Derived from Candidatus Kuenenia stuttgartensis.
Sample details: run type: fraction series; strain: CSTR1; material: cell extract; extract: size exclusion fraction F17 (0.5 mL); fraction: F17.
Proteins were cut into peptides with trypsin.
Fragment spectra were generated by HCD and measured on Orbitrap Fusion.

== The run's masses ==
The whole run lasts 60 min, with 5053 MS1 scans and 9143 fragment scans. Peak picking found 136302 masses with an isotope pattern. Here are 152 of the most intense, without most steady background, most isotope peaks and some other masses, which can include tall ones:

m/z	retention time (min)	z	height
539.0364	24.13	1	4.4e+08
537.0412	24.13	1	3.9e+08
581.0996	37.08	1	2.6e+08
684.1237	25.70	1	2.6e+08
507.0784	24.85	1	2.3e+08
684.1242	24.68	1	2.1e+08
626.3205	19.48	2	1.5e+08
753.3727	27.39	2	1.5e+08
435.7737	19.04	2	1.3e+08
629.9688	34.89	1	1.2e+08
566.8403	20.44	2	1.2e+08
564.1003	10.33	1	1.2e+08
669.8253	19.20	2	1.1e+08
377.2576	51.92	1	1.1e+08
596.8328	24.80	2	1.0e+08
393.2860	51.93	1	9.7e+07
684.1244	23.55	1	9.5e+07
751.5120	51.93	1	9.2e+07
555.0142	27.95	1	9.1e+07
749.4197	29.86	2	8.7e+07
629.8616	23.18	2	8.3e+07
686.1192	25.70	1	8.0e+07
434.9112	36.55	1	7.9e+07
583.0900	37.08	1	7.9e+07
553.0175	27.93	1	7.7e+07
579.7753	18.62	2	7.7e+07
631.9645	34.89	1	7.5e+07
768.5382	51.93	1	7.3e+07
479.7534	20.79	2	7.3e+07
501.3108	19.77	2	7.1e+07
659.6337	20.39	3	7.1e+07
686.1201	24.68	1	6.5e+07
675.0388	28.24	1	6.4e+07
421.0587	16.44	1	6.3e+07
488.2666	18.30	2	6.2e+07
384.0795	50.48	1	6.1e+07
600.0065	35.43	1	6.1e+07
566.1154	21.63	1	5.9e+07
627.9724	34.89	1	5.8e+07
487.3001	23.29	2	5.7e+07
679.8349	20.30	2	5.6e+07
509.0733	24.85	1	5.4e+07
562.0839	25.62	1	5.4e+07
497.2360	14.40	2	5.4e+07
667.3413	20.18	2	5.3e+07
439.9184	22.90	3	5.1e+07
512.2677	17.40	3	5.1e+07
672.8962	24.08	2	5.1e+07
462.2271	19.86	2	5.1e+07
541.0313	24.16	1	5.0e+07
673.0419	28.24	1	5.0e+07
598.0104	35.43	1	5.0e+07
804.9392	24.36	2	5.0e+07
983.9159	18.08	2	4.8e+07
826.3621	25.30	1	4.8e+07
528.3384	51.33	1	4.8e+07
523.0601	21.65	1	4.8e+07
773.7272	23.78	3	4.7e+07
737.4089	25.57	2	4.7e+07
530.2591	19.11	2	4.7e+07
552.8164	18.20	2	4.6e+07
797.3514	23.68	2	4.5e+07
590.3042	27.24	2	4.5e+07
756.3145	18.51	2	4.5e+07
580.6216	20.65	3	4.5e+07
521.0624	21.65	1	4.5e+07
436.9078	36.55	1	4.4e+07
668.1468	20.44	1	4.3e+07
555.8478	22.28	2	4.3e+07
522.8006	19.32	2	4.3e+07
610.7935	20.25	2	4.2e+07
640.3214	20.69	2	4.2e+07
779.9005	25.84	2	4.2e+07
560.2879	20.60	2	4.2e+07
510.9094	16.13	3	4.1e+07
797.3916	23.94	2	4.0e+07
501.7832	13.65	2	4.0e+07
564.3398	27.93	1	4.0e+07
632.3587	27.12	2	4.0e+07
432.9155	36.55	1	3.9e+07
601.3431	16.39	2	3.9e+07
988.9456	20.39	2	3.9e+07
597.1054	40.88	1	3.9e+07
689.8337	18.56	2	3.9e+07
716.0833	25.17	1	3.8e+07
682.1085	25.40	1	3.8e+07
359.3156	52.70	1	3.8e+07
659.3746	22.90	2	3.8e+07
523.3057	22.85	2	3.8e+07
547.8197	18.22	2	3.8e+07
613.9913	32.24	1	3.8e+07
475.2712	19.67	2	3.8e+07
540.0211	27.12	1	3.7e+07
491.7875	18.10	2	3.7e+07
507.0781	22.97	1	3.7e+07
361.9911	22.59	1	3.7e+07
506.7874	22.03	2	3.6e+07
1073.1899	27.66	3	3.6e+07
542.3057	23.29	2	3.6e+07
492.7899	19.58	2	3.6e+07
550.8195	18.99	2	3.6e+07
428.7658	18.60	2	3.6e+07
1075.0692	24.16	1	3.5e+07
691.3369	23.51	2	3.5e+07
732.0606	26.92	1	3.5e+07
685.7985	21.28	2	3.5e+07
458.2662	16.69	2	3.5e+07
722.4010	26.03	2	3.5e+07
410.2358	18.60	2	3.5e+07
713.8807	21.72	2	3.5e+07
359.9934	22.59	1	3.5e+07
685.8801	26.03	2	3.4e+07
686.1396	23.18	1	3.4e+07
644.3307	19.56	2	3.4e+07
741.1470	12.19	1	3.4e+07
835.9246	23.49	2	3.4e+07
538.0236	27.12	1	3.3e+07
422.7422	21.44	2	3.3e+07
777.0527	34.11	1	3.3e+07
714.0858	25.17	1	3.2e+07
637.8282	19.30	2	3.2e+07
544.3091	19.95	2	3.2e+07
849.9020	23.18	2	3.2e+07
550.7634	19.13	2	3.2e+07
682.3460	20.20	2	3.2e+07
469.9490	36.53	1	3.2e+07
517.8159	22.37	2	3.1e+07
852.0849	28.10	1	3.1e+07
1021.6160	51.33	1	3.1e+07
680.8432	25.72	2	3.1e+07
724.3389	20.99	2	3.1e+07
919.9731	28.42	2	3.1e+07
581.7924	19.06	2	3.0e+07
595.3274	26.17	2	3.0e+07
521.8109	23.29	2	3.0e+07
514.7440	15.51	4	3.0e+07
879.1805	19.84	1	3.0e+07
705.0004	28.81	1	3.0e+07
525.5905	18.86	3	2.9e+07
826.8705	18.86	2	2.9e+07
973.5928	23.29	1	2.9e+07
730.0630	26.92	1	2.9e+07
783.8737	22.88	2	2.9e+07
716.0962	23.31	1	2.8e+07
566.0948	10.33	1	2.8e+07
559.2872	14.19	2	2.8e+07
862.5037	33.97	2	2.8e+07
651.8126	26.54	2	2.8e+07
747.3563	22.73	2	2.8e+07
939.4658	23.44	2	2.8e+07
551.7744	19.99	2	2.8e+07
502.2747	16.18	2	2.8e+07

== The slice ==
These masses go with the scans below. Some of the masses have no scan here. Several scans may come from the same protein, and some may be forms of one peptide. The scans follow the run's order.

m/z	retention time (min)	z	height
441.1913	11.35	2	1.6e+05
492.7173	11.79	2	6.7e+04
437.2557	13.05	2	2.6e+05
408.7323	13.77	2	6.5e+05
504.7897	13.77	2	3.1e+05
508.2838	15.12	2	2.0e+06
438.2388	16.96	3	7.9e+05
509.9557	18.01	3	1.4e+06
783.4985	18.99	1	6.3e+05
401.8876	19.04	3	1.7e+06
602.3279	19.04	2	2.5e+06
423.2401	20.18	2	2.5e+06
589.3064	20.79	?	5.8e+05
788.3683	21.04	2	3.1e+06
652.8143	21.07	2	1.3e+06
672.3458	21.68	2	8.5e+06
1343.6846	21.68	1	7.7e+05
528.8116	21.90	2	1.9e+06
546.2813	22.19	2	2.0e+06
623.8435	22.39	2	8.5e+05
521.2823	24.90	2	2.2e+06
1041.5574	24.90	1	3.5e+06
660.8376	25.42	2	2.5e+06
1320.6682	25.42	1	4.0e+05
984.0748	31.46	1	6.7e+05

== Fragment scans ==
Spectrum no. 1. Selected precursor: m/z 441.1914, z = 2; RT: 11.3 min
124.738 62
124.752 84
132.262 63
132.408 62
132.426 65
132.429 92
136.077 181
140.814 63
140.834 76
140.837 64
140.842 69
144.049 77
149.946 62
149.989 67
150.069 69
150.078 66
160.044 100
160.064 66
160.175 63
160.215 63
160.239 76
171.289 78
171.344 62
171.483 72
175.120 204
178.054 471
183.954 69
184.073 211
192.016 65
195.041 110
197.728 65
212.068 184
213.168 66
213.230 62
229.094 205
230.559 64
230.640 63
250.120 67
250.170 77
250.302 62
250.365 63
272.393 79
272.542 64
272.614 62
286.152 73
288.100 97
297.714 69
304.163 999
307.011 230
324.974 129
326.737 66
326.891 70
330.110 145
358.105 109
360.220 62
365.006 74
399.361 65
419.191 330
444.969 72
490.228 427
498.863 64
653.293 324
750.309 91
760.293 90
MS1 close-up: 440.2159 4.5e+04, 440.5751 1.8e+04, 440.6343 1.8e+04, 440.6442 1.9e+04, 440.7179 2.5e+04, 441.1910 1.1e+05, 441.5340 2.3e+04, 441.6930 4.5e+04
Annotated peaks: 136.077 (Y immonium), 175.120 (y_1), 212.068 (b_2-NH3), 229.094 (b_2), 286.152 (y_2-H2O), 304.163 (y_2), 419.191 (y_3), 490.228 (y_4), 653.293 (y_5), 750.309 (y_6-NH3)
Candidates:
  NNYADER: 0.99
From: 6-phosphogluconate dehydrogenase, decarboxylating (gnd, Q1PUZ1, Kuenenia stuttgartiensis)

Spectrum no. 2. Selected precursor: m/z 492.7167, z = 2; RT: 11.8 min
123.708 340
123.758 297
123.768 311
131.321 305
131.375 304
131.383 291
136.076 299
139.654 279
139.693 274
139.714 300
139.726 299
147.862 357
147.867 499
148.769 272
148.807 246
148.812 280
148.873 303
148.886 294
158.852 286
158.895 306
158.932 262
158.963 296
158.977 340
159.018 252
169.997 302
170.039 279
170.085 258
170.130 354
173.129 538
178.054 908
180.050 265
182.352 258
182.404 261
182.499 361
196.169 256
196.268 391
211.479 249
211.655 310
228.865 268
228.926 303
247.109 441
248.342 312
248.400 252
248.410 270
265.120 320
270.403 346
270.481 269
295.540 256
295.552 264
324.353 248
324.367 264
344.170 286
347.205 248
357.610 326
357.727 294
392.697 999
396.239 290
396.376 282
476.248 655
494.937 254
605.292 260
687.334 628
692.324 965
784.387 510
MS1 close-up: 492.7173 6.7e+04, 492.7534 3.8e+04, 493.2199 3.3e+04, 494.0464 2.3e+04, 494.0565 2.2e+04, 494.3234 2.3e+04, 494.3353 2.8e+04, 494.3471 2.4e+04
Annotated peaks: 136.076 (Y immonium), 265.120 (a_2), 347.205 (y_3), 476.248 (y_4), 605.292 (y_5), 692.324 (y_6)
Candidates:
  EYSEETAR: 0.90
From: ATP-dependent zinc metalloprotease FtsH (ftsH, Q1PZ31, Kuenenia stuttgartiensis)

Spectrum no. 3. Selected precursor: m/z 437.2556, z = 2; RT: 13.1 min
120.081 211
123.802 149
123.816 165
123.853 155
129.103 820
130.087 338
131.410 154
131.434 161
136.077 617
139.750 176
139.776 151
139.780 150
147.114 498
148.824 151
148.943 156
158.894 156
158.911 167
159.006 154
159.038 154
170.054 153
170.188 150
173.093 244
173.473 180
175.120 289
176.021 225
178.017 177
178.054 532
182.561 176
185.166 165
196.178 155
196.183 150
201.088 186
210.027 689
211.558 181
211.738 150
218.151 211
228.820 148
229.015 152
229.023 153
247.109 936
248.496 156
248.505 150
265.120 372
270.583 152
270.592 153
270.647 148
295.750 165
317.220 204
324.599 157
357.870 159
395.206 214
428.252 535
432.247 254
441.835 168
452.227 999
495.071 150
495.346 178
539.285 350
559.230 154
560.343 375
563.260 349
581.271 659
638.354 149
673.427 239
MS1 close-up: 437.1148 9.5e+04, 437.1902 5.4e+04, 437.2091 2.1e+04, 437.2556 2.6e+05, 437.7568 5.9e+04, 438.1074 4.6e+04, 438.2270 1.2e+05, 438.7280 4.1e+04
Annotated peaks: 129.103 (y_1-H2O), 130.087 (y_1-NH3), 147.114 (y_1), 173.093 (a_2), 201.088 (b_2), 218.151 (y_2), 317.220 (y_3), 428.252 (prec-H2O²⁺), 432.247 (y_4), 539.285 (b_5-H2O), 560.343 (y_5), 638.354 (b_6-H2O), 673.427 (y_6)
Candidates:
  EAIKDVAK: 0.95
From: Ornithine carbamoyltransferase (argF, Q1PXA2, Kuenenia stuttgartiensis)

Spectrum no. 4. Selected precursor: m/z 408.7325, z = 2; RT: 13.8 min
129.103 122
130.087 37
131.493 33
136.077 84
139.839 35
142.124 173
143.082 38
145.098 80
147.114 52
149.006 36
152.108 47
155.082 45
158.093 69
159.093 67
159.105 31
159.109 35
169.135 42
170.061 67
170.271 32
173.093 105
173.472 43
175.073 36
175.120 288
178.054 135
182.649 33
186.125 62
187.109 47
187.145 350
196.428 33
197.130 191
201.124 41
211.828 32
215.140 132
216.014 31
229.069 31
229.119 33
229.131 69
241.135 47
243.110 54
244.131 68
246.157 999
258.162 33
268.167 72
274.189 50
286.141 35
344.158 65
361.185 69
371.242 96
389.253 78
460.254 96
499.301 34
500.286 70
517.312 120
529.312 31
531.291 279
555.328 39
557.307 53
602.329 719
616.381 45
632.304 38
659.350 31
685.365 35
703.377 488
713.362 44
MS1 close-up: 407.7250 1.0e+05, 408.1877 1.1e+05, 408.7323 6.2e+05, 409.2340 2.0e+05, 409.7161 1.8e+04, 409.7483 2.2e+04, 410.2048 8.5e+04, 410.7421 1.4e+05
Annotated peaks: 143.082 (internal AA), 145.098 (internal TA-CO), 155.082 (internal TA-H2O), 158.093 (y_1-NH3), 173.093 (internal TA), 175.120 (y_1), 187.145 (a_2), 197.130 (b_2-H2O), 215.140 (b_2), 229.131 (y_2-NH3), 244.131 (internal TAA), 246.157 (y_2), 268.167 (b_3-H2O), 286.141 (internal AVD), 344.158 (y_3-NH3), 361.185 (y_3), 460.254 (y_4), 531.291 (y_5), 602.329 (y_6), 685.365 (y_7-H2O), 703.377 (y_7)
Candidates:
  ITAAVDAR: 0.99
From: 6-phosphogluconate dehydrogenase, decarboxylating (gnd, Q1PUZ1, Kuenenia stuttgartiensis)

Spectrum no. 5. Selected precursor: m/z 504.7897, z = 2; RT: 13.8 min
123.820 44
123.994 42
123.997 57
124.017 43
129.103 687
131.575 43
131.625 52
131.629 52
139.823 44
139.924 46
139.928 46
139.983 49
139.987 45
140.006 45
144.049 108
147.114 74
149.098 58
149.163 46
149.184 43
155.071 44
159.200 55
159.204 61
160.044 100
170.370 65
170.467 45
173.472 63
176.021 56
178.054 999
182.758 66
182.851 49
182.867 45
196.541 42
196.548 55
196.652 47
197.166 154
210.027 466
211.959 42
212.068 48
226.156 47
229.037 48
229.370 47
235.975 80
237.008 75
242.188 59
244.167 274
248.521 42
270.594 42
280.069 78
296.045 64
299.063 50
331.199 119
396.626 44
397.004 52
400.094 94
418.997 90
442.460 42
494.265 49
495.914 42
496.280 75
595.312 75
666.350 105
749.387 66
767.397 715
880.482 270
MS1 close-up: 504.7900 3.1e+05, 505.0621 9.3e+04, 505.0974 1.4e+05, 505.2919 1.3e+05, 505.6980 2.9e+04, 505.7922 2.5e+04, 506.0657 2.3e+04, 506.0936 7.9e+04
Annotated peaks: 129.103 (y_1-H2O), 147.114 (y_1), 226.156 (y_2-H2O), 242.188 (b_2), 244.167 (y_2), 331.199 (y_3), 494.265 (y_4), 496.280 (prec-NH3²⁺), 595.312 (y_5), 666.350 (y_6), 749.387 (y_7-H2O), 767.397 (y_7), 880.482 (y_8)
Candidates:
  KITATYSPK: 0.99
From: 6-phosphogluconate dehydrogenase, decarboxylating (gnd, Q1PUZ1, Kuenenia stuttgartiensis)

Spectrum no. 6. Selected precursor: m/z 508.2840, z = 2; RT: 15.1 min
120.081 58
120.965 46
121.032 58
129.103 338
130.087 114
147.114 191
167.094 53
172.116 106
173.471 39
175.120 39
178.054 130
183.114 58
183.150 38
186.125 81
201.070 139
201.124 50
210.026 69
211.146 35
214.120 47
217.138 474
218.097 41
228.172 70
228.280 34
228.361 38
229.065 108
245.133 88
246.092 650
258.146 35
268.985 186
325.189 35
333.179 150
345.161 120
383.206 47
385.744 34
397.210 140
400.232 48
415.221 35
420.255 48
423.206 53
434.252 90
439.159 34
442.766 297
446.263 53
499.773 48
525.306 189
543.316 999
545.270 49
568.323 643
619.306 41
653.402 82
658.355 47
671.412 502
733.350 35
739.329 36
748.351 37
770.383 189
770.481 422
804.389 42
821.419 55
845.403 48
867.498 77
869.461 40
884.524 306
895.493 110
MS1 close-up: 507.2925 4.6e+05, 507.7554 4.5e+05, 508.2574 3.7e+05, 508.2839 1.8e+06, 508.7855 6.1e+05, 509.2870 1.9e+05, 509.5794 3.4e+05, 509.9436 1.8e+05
Annotated peaks: 129.103 (y_1-H2O), 130.087 (y_1-NH3), 147.114 (y_1), 183.150 (internal PL-CO), 186.125 (internal NV-CO), 211.146 (internal PL), 214.120 (internal NV), 218.097 (a_2), 228.172 (internal VK), 229.065 (b_2-NH3), 246.092 (b_2), 258.146 (y_2-H2O), 333.179 (y_3), 345.161 (b_3), 385.744 (y_7²⁺), 397.210 (internal PLGE), 434.252 (y_8-NH3²⁺), 442.766 (y_8²⁺), 446.263 (y_4), 499.773 (prec-NH3²⁺), 525.306 (y_5-H2O), 543.316 (y_5), 653.402 (y_6-H2O), 671.412 (y_6), 770.481 (y_7), 867.498 (y_8-NH3), 869.461 (b_8), 884.524 (y_8)
Candidates:
  MNVKPLGEK: 0.99
From: Co-chaperonin GroES (cpn10, Q1PZK3, Kuenenia stuttgartiensis)

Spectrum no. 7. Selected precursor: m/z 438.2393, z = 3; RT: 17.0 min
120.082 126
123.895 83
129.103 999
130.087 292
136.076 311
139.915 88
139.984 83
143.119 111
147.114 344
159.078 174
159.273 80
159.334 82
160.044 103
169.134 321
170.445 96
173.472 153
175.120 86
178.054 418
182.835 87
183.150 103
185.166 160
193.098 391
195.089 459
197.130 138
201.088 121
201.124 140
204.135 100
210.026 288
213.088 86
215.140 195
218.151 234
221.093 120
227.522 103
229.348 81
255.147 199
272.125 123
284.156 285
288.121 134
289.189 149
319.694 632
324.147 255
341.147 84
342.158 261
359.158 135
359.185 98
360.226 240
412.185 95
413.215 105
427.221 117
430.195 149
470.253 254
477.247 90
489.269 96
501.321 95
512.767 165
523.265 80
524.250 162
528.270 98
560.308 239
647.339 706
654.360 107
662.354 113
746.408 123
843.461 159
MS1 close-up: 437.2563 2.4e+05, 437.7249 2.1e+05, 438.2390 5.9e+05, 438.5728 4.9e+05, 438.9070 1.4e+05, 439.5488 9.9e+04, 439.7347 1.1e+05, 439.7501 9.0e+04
Annotated peaks: 120.082 (F immonium), 129.103 (y_1-H2O), 130.087 (y_1-NH3), 147.114 (y_1), 195.089 (b_2), 201.124 (y_2-NH3), 218.151 (y_2), 272.125 (internal AEA), 284.156 (b_5²⁺), 288.121 (internal SAE), 289.189 (y_3), 324.147 (b_3-H2O), 342.158 (b_3), 359.158 (internal SAEA), 360.226 (y_4), 470.253 (b_4), 477.247 (b_9²⁺), 489.269 (y_5), 512.767 (b_10²⁺), 560.308 (y_6), 647.339 (y_7), 746.408 (y_8), 843.461 (y_9)
Candidates:
  HGFKPVSAEAAAK: 0.99
From: Ketol-acid reductoisomerase (NADP(+)) (ilvC, Q1PW68, Kuenenia stuttgartiensis)

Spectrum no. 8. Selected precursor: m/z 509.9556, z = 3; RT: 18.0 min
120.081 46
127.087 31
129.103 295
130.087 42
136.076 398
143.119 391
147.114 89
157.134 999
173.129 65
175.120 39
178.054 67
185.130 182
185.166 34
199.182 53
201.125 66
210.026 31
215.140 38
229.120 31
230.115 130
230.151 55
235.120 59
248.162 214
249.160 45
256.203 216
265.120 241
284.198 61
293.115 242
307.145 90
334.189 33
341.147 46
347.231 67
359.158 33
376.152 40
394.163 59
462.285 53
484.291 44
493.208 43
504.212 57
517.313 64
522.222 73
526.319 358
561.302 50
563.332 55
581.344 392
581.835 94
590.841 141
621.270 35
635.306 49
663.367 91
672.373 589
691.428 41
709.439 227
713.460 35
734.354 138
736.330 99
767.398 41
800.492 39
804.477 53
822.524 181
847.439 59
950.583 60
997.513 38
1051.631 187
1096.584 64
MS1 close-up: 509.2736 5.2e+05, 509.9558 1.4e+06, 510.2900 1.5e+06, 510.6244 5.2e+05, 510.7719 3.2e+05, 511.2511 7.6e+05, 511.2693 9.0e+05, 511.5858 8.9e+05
Annotated peaks: 129.103 (y_1-H2O), 130.087 (y_1-NH3), 136.076 (Y immonium), 147.114 (y_1), 157.134 (a_2), 173.129 (internal VT-CO), 185.130 (b_2), 201.125 (internal VT), 230.115 (internal TQ), 230.151 (y_2-H2O), 235.120 (internal PH), 248.162 (y_2), 265.120 (internal YE-CO), 293.115 (internal YE), 334.189 (internal PHV), 341.147 (internal ETQ-H2O), 347.231 (y_3), 359.158 (internal ETQ), 376.152 (internal YET-H2O), 394.163 (internal YET), 462.285 (internal KPHV), 484.291 (y_4), 517.313 (y_9-H2O²⁺), 522.222 (internal YETQ), 526.319 (y_9²⁺), 563.332 (y_5-H2O), 581.344 (y_5), 581.835 (y_10-H2O²⁺), 590.841 (y_10²⁺), 663.367 (y_11-H2O²⁺), 672.373 (y_11²⁺), 691.428 (y_6-H2O), 709.439 (y_6), 822.524 (y_7), 950.583 (y_8), 1051.631 (y_9)
Candidates:
  AIYETQIKPHVTK: 0.99
From: Ketol-acid reductoisomerase (NADP(+)) (ilvC, Q1PW68, Kuenenia stuttgartiensis)

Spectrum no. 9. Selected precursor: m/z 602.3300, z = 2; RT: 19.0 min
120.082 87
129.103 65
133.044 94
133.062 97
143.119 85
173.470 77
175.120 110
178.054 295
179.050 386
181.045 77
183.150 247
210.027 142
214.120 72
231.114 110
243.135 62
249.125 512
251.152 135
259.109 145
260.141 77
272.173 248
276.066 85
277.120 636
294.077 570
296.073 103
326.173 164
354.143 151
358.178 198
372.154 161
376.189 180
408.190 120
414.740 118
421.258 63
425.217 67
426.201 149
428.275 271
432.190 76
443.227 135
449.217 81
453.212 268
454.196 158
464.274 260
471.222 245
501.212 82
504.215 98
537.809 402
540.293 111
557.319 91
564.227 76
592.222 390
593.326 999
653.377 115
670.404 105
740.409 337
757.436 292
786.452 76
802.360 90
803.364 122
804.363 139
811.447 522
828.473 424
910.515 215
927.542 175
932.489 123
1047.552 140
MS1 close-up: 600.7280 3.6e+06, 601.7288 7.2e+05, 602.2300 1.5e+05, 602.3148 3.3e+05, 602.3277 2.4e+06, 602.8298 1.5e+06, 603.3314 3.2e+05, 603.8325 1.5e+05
Annotated peaks: 120.082 (F immonium), 175.120 (y_1), 243.135 (internal LE), 249.125 (a_2), 259.109 (b_2-H2O), 272.173 (y_2), 277.120 (b_2), 358.178 (b_3-H2O), 376.189 (b_3), 414.740 (y_7²⁺), 428.275 (y_3), 464.274 (y_8²⁺), 537.809 (y_9²⁺), 540.293 (y_4-NH3), 557.319 (y_4), 593.326 (prec-H2O²⁺), 653.377 (y_5-NH3), 670.404 (y_5), 740.409 (y_6-NH3), 757.436 (y_6), 811.447 (y_7-NH3), 828.473 (y_7), 910.515 (y_8-NH3), 927.542 (y_8), 932.489 (b_8)
Candidates:
  EFVASLERPR: 0.99
From: 6-phosphogluconate dehydrogenase, decarboxylating (gnd, Q1PUZ1, Kuenenia stuttgartiensis)

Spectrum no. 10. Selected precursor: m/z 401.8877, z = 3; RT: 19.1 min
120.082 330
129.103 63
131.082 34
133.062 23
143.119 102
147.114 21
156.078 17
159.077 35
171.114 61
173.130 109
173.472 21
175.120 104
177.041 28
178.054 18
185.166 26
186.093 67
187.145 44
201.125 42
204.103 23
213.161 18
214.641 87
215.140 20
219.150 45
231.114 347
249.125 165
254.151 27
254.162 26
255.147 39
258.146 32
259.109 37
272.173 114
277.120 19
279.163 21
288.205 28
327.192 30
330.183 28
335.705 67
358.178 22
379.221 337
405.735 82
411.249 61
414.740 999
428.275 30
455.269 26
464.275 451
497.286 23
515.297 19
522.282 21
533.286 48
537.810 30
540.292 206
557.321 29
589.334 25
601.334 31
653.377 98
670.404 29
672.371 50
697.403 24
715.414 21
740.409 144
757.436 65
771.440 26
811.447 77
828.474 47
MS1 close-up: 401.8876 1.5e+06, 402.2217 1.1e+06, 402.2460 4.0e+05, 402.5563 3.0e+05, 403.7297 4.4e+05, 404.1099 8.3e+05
The same neutral mass as scan 9, at another charge and at about the same time. Shared peaks include that scan's y_3, y_4, y_5, y_6, y_7, y_7²⁺, y_8²⁺ and y_9²⁺.
Annotated peaks: 120.082 (F immonium), 131.082 (internal AS-CO), 143.119 (internal VA-CO), 159.077 (internal AS), 171.114 (internal VA), 173.130 (internal SL-CO), 175.120 (y_1), 201.125 (internal SL), 214.641 (y_3²⁺), 215.140 (y_3²⁺ iso1), 249.125 (a_2), 254.162 (y_2-H2O), 255.147 (y_2-NH3), 258.146 (internal VAS), 259.109 (b_2-H2O), 272.173 (y_2), 277.120 (b_2), 279.163 (y_4²⁺), 327.192 (y_5-NH3²⁺), 335.705 (y_5²⁺), 358.178 (b_3-H2O), 379.221 (y_6²⁺), 405.735 (y_7-H2O²⁺), 411.249 (y_3-NH3), 414.740 (y_7²⁺), 428.275 (y_3), 455.269 (y_8-H2O²⁺), 464.275 (y_8²⁺), 537.810 (y_9²⁺), 540.292 (y_4-NH3), 557.321 (y_4), 653.377 (y_5-NH3), 670.404 (y_5), 740.409 (y_6-NH3), 757.436 (y_6), 811.447 (y_7-NH3), 828.474 (y_7)
Candidates:
  EFVASLERPR: 0.99
From: 6-phosphogluconate dehydrogenase, decarboxylating (gnd, Q1PUZ1, Kuenenia stuttgartiensis)

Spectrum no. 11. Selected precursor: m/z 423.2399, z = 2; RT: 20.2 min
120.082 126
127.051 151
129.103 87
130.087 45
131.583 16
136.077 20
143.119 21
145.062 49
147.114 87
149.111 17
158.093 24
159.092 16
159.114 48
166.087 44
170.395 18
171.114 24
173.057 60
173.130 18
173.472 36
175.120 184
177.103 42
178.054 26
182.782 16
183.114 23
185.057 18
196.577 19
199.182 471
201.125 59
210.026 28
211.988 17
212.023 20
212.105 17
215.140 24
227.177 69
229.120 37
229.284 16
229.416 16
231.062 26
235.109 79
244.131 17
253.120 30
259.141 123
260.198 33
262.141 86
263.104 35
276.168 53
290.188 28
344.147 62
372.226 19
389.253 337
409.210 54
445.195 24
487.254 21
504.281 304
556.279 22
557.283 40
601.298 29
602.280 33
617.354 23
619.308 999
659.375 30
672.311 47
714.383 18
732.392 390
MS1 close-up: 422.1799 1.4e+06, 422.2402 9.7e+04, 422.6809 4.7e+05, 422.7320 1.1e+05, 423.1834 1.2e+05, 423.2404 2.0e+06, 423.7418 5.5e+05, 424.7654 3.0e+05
Annotated peaks: 158.093 (y_1-NH3), 175.120 (y_1), 199.182 (a_2), 201.125 (internal LD-CO), 215.140 (internal IT), 227.177 (b_2), 229.120 (internal LD), 231.062 (internal DD), 244.131 (y_4-NH3²⁺), 259.141 (y_2-NH3), 276.168 (y_2), 344.147 (internal LDD), 372.226 (y_3-NH3), 389.253 (y_3), 445.195 (internal DDIT), 487.254 (y_4-NH3), 504.281 (y_4), 601.298 (y_5-H2O), 602.280 (y_5-NH3), 619.308 (y_5), 714.383 (y_6-H2O), 732.392 (y_6)
Candidates:
  LLDDITR: 0.95
From: 6-phosphogluconate dehydrogenase, decarboxylating (gnd, Q1PUZ1, Kuenenia stuttgartiensis)

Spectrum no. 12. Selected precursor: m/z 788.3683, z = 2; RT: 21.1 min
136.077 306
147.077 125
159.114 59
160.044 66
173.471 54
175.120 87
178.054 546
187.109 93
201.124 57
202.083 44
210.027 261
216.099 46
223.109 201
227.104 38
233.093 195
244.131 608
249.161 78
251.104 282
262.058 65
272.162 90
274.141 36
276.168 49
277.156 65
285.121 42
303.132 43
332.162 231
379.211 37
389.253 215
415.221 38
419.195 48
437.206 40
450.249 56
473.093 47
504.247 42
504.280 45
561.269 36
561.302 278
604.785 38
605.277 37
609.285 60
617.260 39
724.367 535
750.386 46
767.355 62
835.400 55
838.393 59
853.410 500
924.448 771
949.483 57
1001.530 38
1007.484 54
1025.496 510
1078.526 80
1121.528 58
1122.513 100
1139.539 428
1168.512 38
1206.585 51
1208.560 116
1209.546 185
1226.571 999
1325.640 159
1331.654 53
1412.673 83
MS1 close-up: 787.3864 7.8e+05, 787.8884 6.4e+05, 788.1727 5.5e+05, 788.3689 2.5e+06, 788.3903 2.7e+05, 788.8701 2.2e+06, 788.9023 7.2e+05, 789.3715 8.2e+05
Annotated peaks: 136.077 (Y immonium), 159.114 (internal SV-CO), 175.120 (y_1), 187.109 (internal SV), 202.083 (internal SN), 216.099 (internal NT), 223.109 (a_2), 233.093 (b_2-H2O), 251.104 (b_2), 274.141 (internal SVS), 276.168 (y_2), 285.121 (internal SNT-H2O), 303.132 (internal SNT), 332.162 (b_3-H2O), 389.253 (y_3), 419.195 (b_4-H2O), 437.206 (b_4), 504.247 (y_9-H2O²⁺), 504.280 (y_4), 561.269 (y_10-H2O²⁺), 561.302 (y_5), 604.785 (y_11-H2O²⁺), 605.277 (y_11-NH3²⁺), 724.367 (y_6), 835.400 (y_7-H2O), 853.410 (y_7), 924.448 (y_8), 1007.484 (y_9-H2O), 1025.496 (y_9), 1121.528 (y_10-H2O), 1122.513 (y_10-NH3), 1139.539 (y_10), 1208.560 (y_11-H2O), 1209.546 (y_11-NH3), 1226.571 (y_11), 1325.640 (y_12), 1412.673 (y_13)
Candidates:
  YSVSNTAEYGDLTR: 0.99
From: Ketol-acid reductoisomerase (NADP(+)) (ilvC, Q1PW68, Kuenenia stuttgartiensis)

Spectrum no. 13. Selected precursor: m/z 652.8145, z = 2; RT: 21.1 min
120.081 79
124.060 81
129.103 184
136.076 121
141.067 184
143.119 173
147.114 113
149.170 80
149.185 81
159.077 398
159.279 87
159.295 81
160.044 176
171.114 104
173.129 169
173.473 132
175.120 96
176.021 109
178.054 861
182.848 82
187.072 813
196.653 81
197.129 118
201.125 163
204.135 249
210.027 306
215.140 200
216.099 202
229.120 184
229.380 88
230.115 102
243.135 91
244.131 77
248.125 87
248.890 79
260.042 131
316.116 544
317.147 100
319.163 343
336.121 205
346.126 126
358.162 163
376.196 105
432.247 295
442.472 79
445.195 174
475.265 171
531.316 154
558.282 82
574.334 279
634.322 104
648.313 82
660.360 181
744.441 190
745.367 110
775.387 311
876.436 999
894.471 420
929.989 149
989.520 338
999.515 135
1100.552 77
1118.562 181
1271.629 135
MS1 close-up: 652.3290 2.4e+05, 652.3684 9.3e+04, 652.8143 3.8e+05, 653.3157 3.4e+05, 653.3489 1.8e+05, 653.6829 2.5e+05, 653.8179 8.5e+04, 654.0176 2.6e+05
Annotated peaks: 129.103 (y_1-H2O), 147.114 (y_1), 159.077 (a_2), 187.072 (b_2), 204.135 (y_2), 316.116 (b_3), 319.163 (y_3), 346.126 (internal TDE), 432.247 (y_4), 445.195 (internal TDEV), 531.316 (y_5), 660.360 (y_6), 775.387 (y_7), 876.436 (y_8), 989.520 (y_9), 1100.552 (y_10-H2O), 1118.562 (y_10)
Candidates:
  GEEITDEVIDGK: 0.99
From: Ornithine carbamoyltransferase (argF, Q1PXA2, Kuenenia stuttgartiensis)

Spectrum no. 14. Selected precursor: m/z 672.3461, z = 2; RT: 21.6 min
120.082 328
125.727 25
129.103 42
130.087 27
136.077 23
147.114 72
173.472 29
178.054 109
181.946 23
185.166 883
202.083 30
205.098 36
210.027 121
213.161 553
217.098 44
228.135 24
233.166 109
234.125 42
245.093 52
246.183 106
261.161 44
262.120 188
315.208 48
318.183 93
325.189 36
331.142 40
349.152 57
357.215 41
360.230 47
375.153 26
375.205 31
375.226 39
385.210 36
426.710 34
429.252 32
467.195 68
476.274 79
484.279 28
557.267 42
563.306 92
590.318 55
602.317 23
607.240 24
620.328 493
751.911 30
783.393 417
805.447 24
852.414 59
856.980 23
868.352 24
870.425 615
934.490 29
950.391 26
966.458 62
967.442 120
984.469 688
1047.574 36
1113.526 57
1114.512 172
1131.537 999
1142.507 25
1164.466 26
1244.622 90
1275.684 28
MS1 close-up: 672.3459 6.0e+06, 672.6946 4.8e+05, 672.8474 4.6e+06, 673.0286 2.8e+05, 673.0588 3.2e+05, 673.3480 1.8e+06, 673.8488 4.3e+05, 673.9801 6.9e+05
Annotated peaks: 120.082 (F immonium), 129.103 (y_1-H2O), 130.087 (y_1-NH3), 136.077 (Y immonium), 147.114 (y_1), 185.166 (a_2), 202.083 (internal NS), 213.161 (b_2), 233.166 (internal LF-CO), 234.125 (internal FN-CO), 246.183 (y_2), 261.161 (internal LF), 262.120 (internal FN), 331.142 (internal FNS-H2O), 349.152 (internal FNS), 357.215 (y_3-H2O), 360.230 (b_3), 375.153 (internal GSTE), 375.205 (internal LFN), 375.226 (y_3), 426.710 (y_8-H2O²⁺), 476.274 (y_4), 557.267 (y_10-H2O²⁺), 563.306 (y_5), 602.317 (y_6-H2O), 620.328 (y_6), 783.393 (y_7), 852.414 (y_8-H2O), 870.425 (y_8), 966.458 (y_9-H2O), 967.442 (y_9-NH3), 984.469 (y_9), 1113.526 (y_10-H2O), 1114.512 (y_10-NH3), 1131.537 (y_10), 1244.622 (y_11)
Candidates:
  VLFNSYGSTEVK: 0.99
From: Co-chaperonin GroES (cpn10, Q1PZK3, Kuenenia stuttgartiensis)

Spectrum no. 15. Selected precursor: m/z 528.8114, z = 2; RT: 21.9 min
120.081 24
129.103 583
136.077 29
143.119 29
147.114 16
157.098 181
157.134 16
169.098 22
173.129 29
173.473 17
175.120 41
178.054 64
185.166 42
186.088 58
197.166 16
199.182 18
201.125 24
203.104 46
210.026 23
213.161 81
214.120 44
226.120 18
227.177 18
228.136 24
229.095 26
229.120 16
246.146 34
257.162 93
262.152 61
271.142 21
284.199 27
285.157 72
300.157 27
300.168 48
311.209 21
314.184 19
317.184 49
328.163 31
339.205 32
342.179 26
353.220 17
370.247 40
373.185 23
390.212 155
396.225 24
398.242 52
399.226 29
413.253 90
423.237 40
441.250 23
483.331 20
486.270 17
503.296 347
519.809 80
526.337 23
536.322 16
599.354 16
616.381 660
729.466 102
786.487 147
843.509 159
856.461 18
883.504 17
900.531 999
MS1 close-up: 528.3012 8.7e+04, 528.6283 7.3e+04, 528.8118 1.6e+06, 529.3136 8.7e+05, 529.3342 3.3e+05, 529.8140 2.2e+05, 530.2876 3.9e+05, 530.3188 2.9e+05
Annotated peaks: 129.103 (a_2), 157.098 (b_2), 175.120 (y_1), 199.182 (internal IL-CO), 214.120 (b_3), 227.177 (internal IL), 228.136 (internal GGI), 262.152 (y_2), 271.142 (b_4), 284.199 (internal GIL), 285.157 (internal GGGI), 300.168 (a_5), 328.163 (b_5), 373.185 (y_3-NH3), 390.212 (y_3), 413.253 (y_8-H2O²⁺), 423.237 (b_6-H2O), 441.250 (b_6), 486.270 (y_4-NH3), 503.296 (y_4), 519.809 (prec-H2O²⁺), 536.322 (b_7-H2O), 599.354 (y_5-NH3), 616.381 (y_5), 729.466 (y_6), 786.487 (y_7), 843.509 (y_8), 883.504 (y_9-NH3), 900.531 (y_9)
Candidates:
  GVGGGILLQSR: 0.99
From: Bifunctional purine biosynthesis protein PurH (purH, Q1Q2A3, Kuenenia stuttgartiensis)

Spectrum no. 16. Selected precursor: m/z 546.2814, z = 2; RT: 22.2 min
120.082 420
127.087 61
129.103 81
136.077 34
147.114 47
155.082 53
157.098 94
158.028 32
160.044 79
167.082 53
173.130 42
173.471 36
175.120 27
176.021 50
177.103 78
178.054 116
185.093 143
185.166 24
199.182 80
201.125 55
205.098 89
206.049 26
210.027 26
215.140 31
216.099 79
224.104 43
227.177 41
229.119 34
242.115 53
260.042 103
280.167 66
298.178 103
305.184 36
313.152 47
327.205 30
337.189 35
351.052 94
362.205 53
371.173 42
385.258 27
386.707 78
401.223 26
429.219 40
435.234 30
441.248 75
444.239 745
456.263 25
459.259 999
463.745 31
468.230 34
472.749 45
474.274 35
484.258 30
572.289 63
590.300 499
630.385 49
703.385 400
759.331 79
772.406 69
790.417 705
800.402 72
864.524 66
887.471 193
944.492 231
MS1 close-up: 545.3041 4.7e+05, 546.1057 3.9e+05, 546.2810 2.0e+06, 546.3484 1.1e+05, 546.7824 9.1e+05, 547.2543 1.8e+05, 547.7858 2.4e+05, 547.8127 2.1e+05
Annotated peaks: 120.082 (F immonium), 127.087 (internal GP-CO), 129.103 (y_1-H2O), 147.114 (y_1), 155.082 (internal GP), 157.098 (internal PS-CO), 167.082 (internal PS-H2O), 173.130 (internal SL-CO), 177.103 (a_2), 185.093 (internal PS), 201.125 (internal SL), 205.098 (b_2), 216.099 (internal GGT), 224.104 (internal GPS-H2O), 242.115 (internal GPS), 280.167 (internal PSL-H2O), 298.178 (internal PSL), 305.184 (y_3), 313.152 (internal PGGT), 362.205 (y_4), 371.173 (b_4-H2O), 386.707 (y_8-H2O²⁺), 429.219 (internal PSLM), 435.234 (y_9-H2O²⁺), 441.248 (y_5-H2O), 444.239 (y_9²⁺), 459.259 (y_5), 463.745 (y_10-H2O²⁺), 472.749 (y_10²⁺), 484.258 (b_5-H2O), 572.289 (y_6-H2O), 590.300 (y_6), 703.385 (y_7), 772.406 (y_8-H2O), 790.417 (y_8), 887.471 (y_9), 944.492 (y_10)
Candidates:
  FGPSLMPGGTK: 0.99
From: 6-phosphogluconate dehydrogenase, decarboxylating (gnd, Q1PUZ1, Kuenenia stuttgartiensis)

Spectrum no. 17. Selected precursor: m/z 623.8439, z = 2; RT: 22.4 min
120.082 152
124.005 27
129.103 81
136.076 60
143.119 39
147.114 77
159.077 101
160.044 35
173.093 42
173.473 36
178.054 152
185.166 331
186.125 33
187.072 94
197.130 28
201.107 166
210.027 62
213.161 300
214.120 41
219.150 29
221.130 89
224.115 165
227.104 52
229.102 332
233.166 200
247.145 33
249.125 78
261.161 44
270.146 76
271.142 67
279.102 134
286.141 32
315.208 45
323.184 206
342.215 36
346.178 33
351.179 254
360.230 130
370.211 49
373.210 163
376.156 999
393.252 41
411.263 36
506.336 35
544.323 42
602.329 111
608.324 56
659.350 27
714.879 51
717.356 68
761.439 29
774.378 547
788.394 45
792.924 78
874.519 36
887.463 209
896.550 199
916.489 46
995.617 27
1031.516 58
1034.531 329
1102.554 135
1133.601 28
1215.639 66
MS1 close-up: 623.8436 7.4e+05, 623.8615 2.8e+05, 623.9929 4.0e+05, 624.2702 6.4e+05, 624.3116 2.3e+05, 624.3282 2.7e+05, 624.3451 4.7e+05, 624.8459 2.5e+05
Annotated peaks: 120.082 (F immonium), 129.103 (y_1-H2O), 147.114 (y_1), 185.166 (a_2), 213.161 (b_2), 286.141 (internal IGD), 342.215 (b_3-H2O), 360.230 (b_3), 602.329 (y_6), 717.356 (y_7), 774.378 (y_8), 887.463 (y_9), 1034.531 (y_10), 1133.601 (y_11)
Candidates:
  IVFIGDGNNVAK: 0.99
From: Ornithine carbamoyltransferase (argF, Q1PXA2, Kuenenia stuttgartiensis)

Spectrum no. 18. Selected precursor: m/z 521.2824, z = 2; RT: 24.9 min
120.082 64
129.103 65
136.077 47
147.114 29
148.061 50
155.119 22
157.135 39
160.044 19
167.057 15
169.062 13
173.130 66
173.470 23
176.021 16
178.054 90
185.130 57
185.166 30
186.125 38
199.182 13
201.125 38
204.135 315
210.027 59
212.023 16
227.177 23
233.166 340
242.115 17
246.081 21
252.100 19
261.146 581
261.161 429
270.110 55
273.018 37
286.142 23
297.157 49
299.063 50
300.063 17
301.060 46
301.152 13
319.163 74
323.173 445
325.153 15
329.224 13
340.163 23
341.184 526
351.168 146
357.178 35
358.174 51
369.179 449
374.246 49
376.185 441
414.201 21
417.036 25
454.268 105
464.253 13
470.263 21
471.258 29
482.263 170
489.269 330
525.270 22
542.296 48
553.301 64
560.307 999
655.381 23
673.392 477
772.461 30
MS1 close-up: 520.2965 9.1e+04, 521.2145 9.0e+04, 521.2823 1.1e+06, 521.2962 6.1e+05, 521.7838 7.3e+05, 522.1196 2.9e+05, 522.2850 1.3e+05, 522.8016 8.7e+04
Annotated peaks: 129.103 (y_1-H2O), 147.114 (y_1), 157.135 (internal IA-CO), 169.062 (b_2), 173.130 (internal TV-CO), 185.130 (internal IA), 186.125 (y_2-H2O), 201.125 (internal TV), 204.135 (y_2), 242.115 (a_3), 252.100 (b_3-H2O), 270.110 (b_3), 286.142 (internal LGD), 301.152 (y_3-H2O), 319.163 (y_3), 341.184 (a_4), 351.168 (b_4-H2O), 357.178 (internal ALGD), 358.174 (y_4-H2O), 369.179 (b_4), 376.185 (y_4), 454.268 (a_5), 464.253 (b_5-H2O), 471.258 (y_5-H2O), 482.263 (b_5), 489.269 (y_5), 542.296 (y_6-H2O), 553.301 (b_6), 560.307 (y_6), 655.381 (y_7-H2O), 673.392 (y_7), 772.461 (y_8)
Candidates:
  [Gln->pyro-Glu]-QGTVIALGDGK: 0.99
From: Co-chaperonin GroES (cpn10, Q1PZK3, Kuenenia stuttgartiensis)

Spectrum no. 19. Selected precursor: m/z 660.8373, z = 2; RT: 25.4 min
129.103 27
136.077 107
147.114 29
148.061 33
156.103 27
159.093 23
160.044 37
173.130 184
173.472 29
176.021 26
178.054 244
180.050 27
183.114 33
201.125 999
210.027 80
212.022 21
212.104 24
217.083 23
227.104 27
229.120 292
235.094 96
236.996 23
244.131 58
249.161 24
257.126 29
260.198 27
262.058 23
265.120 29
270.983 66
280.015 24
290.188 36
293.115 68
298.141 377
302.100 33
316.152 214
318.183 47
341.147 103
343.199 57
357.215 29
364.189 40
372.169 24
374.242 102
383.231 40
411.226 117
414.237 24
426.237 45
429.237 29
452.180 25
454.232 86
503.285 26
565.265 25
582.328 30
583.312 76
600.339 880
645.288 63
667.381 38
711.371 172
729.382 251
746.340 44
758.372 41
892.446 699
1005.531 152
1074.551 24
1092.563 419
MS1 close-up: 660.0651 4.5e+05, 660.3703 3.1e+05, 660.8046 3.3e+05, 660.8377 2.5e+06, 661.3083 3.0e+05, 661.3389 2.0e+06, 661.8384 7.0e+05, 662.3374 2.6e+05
Annotated peaks: 129.103 (y_1-H2O), 136.077 (Y immonium), 147.114 (y_1), 201.125 (a_2), 227.104 (internal EP), 229.120 (b_2), 260.198 (y_2), 265.120 (internal YE-CO), 293.115 (internal YE), 298.141 (b_3-H2O), 316.152 (b_3), 341.147 (internal PEN), 357.215 (y_3-NH3), 364.189 (internal SLY), 374.242 (y_3), 411.226 (b_4-H2O), 429.237 (b_4), 454.232 (internal PENL), 503.285 (y_4), 582.328 (y_5-H2O), 583.312 (y_5-NH3), 600.339 (y_5), 711.371 (y_6-H2O), 729.382 (y_6), 892.446 (y_7), 1005.531 (y_8), 1074.551 (y_9-H2O), 1092.563 (y_9)
Candidates:
  DISLYEPENLK: 0.99
From: Bifunctional purine biosynthesis protein PurH (purH, Q1Q2A3, Kuenenia stuttgartiensis)

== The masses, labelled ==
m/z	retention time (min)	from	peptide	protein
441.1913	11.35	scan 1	NNYADER	gnd
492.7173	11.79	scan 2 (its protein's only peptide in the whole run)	EYSEETAR	ftsH (rests on one peptide)
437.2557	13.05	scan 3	EAIKDVAK	argF
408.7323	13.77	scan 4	ITAAVDAR	gnd
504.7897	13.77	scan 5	KITATYSPK	gnd
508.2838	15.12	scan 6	MNVKPLGEK	cpn10
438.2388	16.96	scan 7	HGFKPVSAEAAAK	ilvC
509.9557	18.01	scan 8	AIYETQIKPHVTK	ilvC
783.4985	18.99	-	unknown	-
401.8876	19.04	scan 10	EFVASLERPR	gnd
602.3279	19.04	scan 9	EFVASLERPR	gnd
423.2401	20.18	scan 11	LLDDITR	gnd
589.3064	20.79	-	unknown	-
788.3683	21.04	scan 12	YSVSNTAEYGDLTR	ilvC
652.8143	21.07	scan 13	GEEITDEVIDGK	argF
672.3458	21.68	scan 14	VLFNSYGSTEVK	cpn10
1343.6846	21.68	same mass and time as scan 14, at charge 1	VLFNSYGSTEVK	cpn10
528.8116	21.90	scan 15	GVGGGILLQSR	purH
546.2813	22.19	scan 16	FGPSLMPGGTK	gnd
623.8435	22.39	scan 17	IVFIGDGNNVAK	argF
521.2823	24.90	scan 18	[Gln->pyro-Glu]-QGTVIALGDGK	cpn10
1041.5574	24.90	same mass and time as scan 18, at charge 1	[Gln->pyro-Glu]-QGTVIALGDGK	cpn10
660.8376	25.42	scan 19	DISLYEPENLK	purH
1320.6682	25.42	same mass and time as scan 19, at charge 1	DISLYEPENLK	purH
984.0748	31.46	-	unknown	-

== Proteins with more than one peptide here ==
- Scans 1, 4, 5, 9, 10, 11 and 16: 6 peptides of 6-phosphogluconate dehydrogenase, decarboxylating (gnd, Q1PUZ1, Kuenenia stuttgartiensis). These scans cover residues 51-69, 137-147, 283-290, 311-317 and 373-379 of its 472 residues.
- Scans 3, 13 and 17: 3 peptides of Ornithine carbamoyltransferase (argF, Q1PXA2, Kuenenia stuttgartiensis). These scans cover residues 90-97, 159-170 and 276-287 of its 312 residues.
- Scans 6, 14 and 18: 3 peptides of Co-chaperonin GroES (cpn10, Q1PZK3, Kuenenia stuttgartiensis). These scans cover residues 1-9, 37-47 and 65-76 of its 95 residues.
- Scans 7, 8 and 12: 3 peptides of Ketol-acid reductoisomerase (NADP(+)) (ilvC, Q1PW68, Kuenenia stuttgartiensis). These scans cover residues 60-72, 88-100 and 249-262 of its 334 residues.
- Scans 15 and 19: 2 peptides of Bifunctional purine biosynthesis protein PurH (purH, Q1Q2A3, Kuenenia stuttgartiensis). These scans cover residues 380-401 of its 525 residues.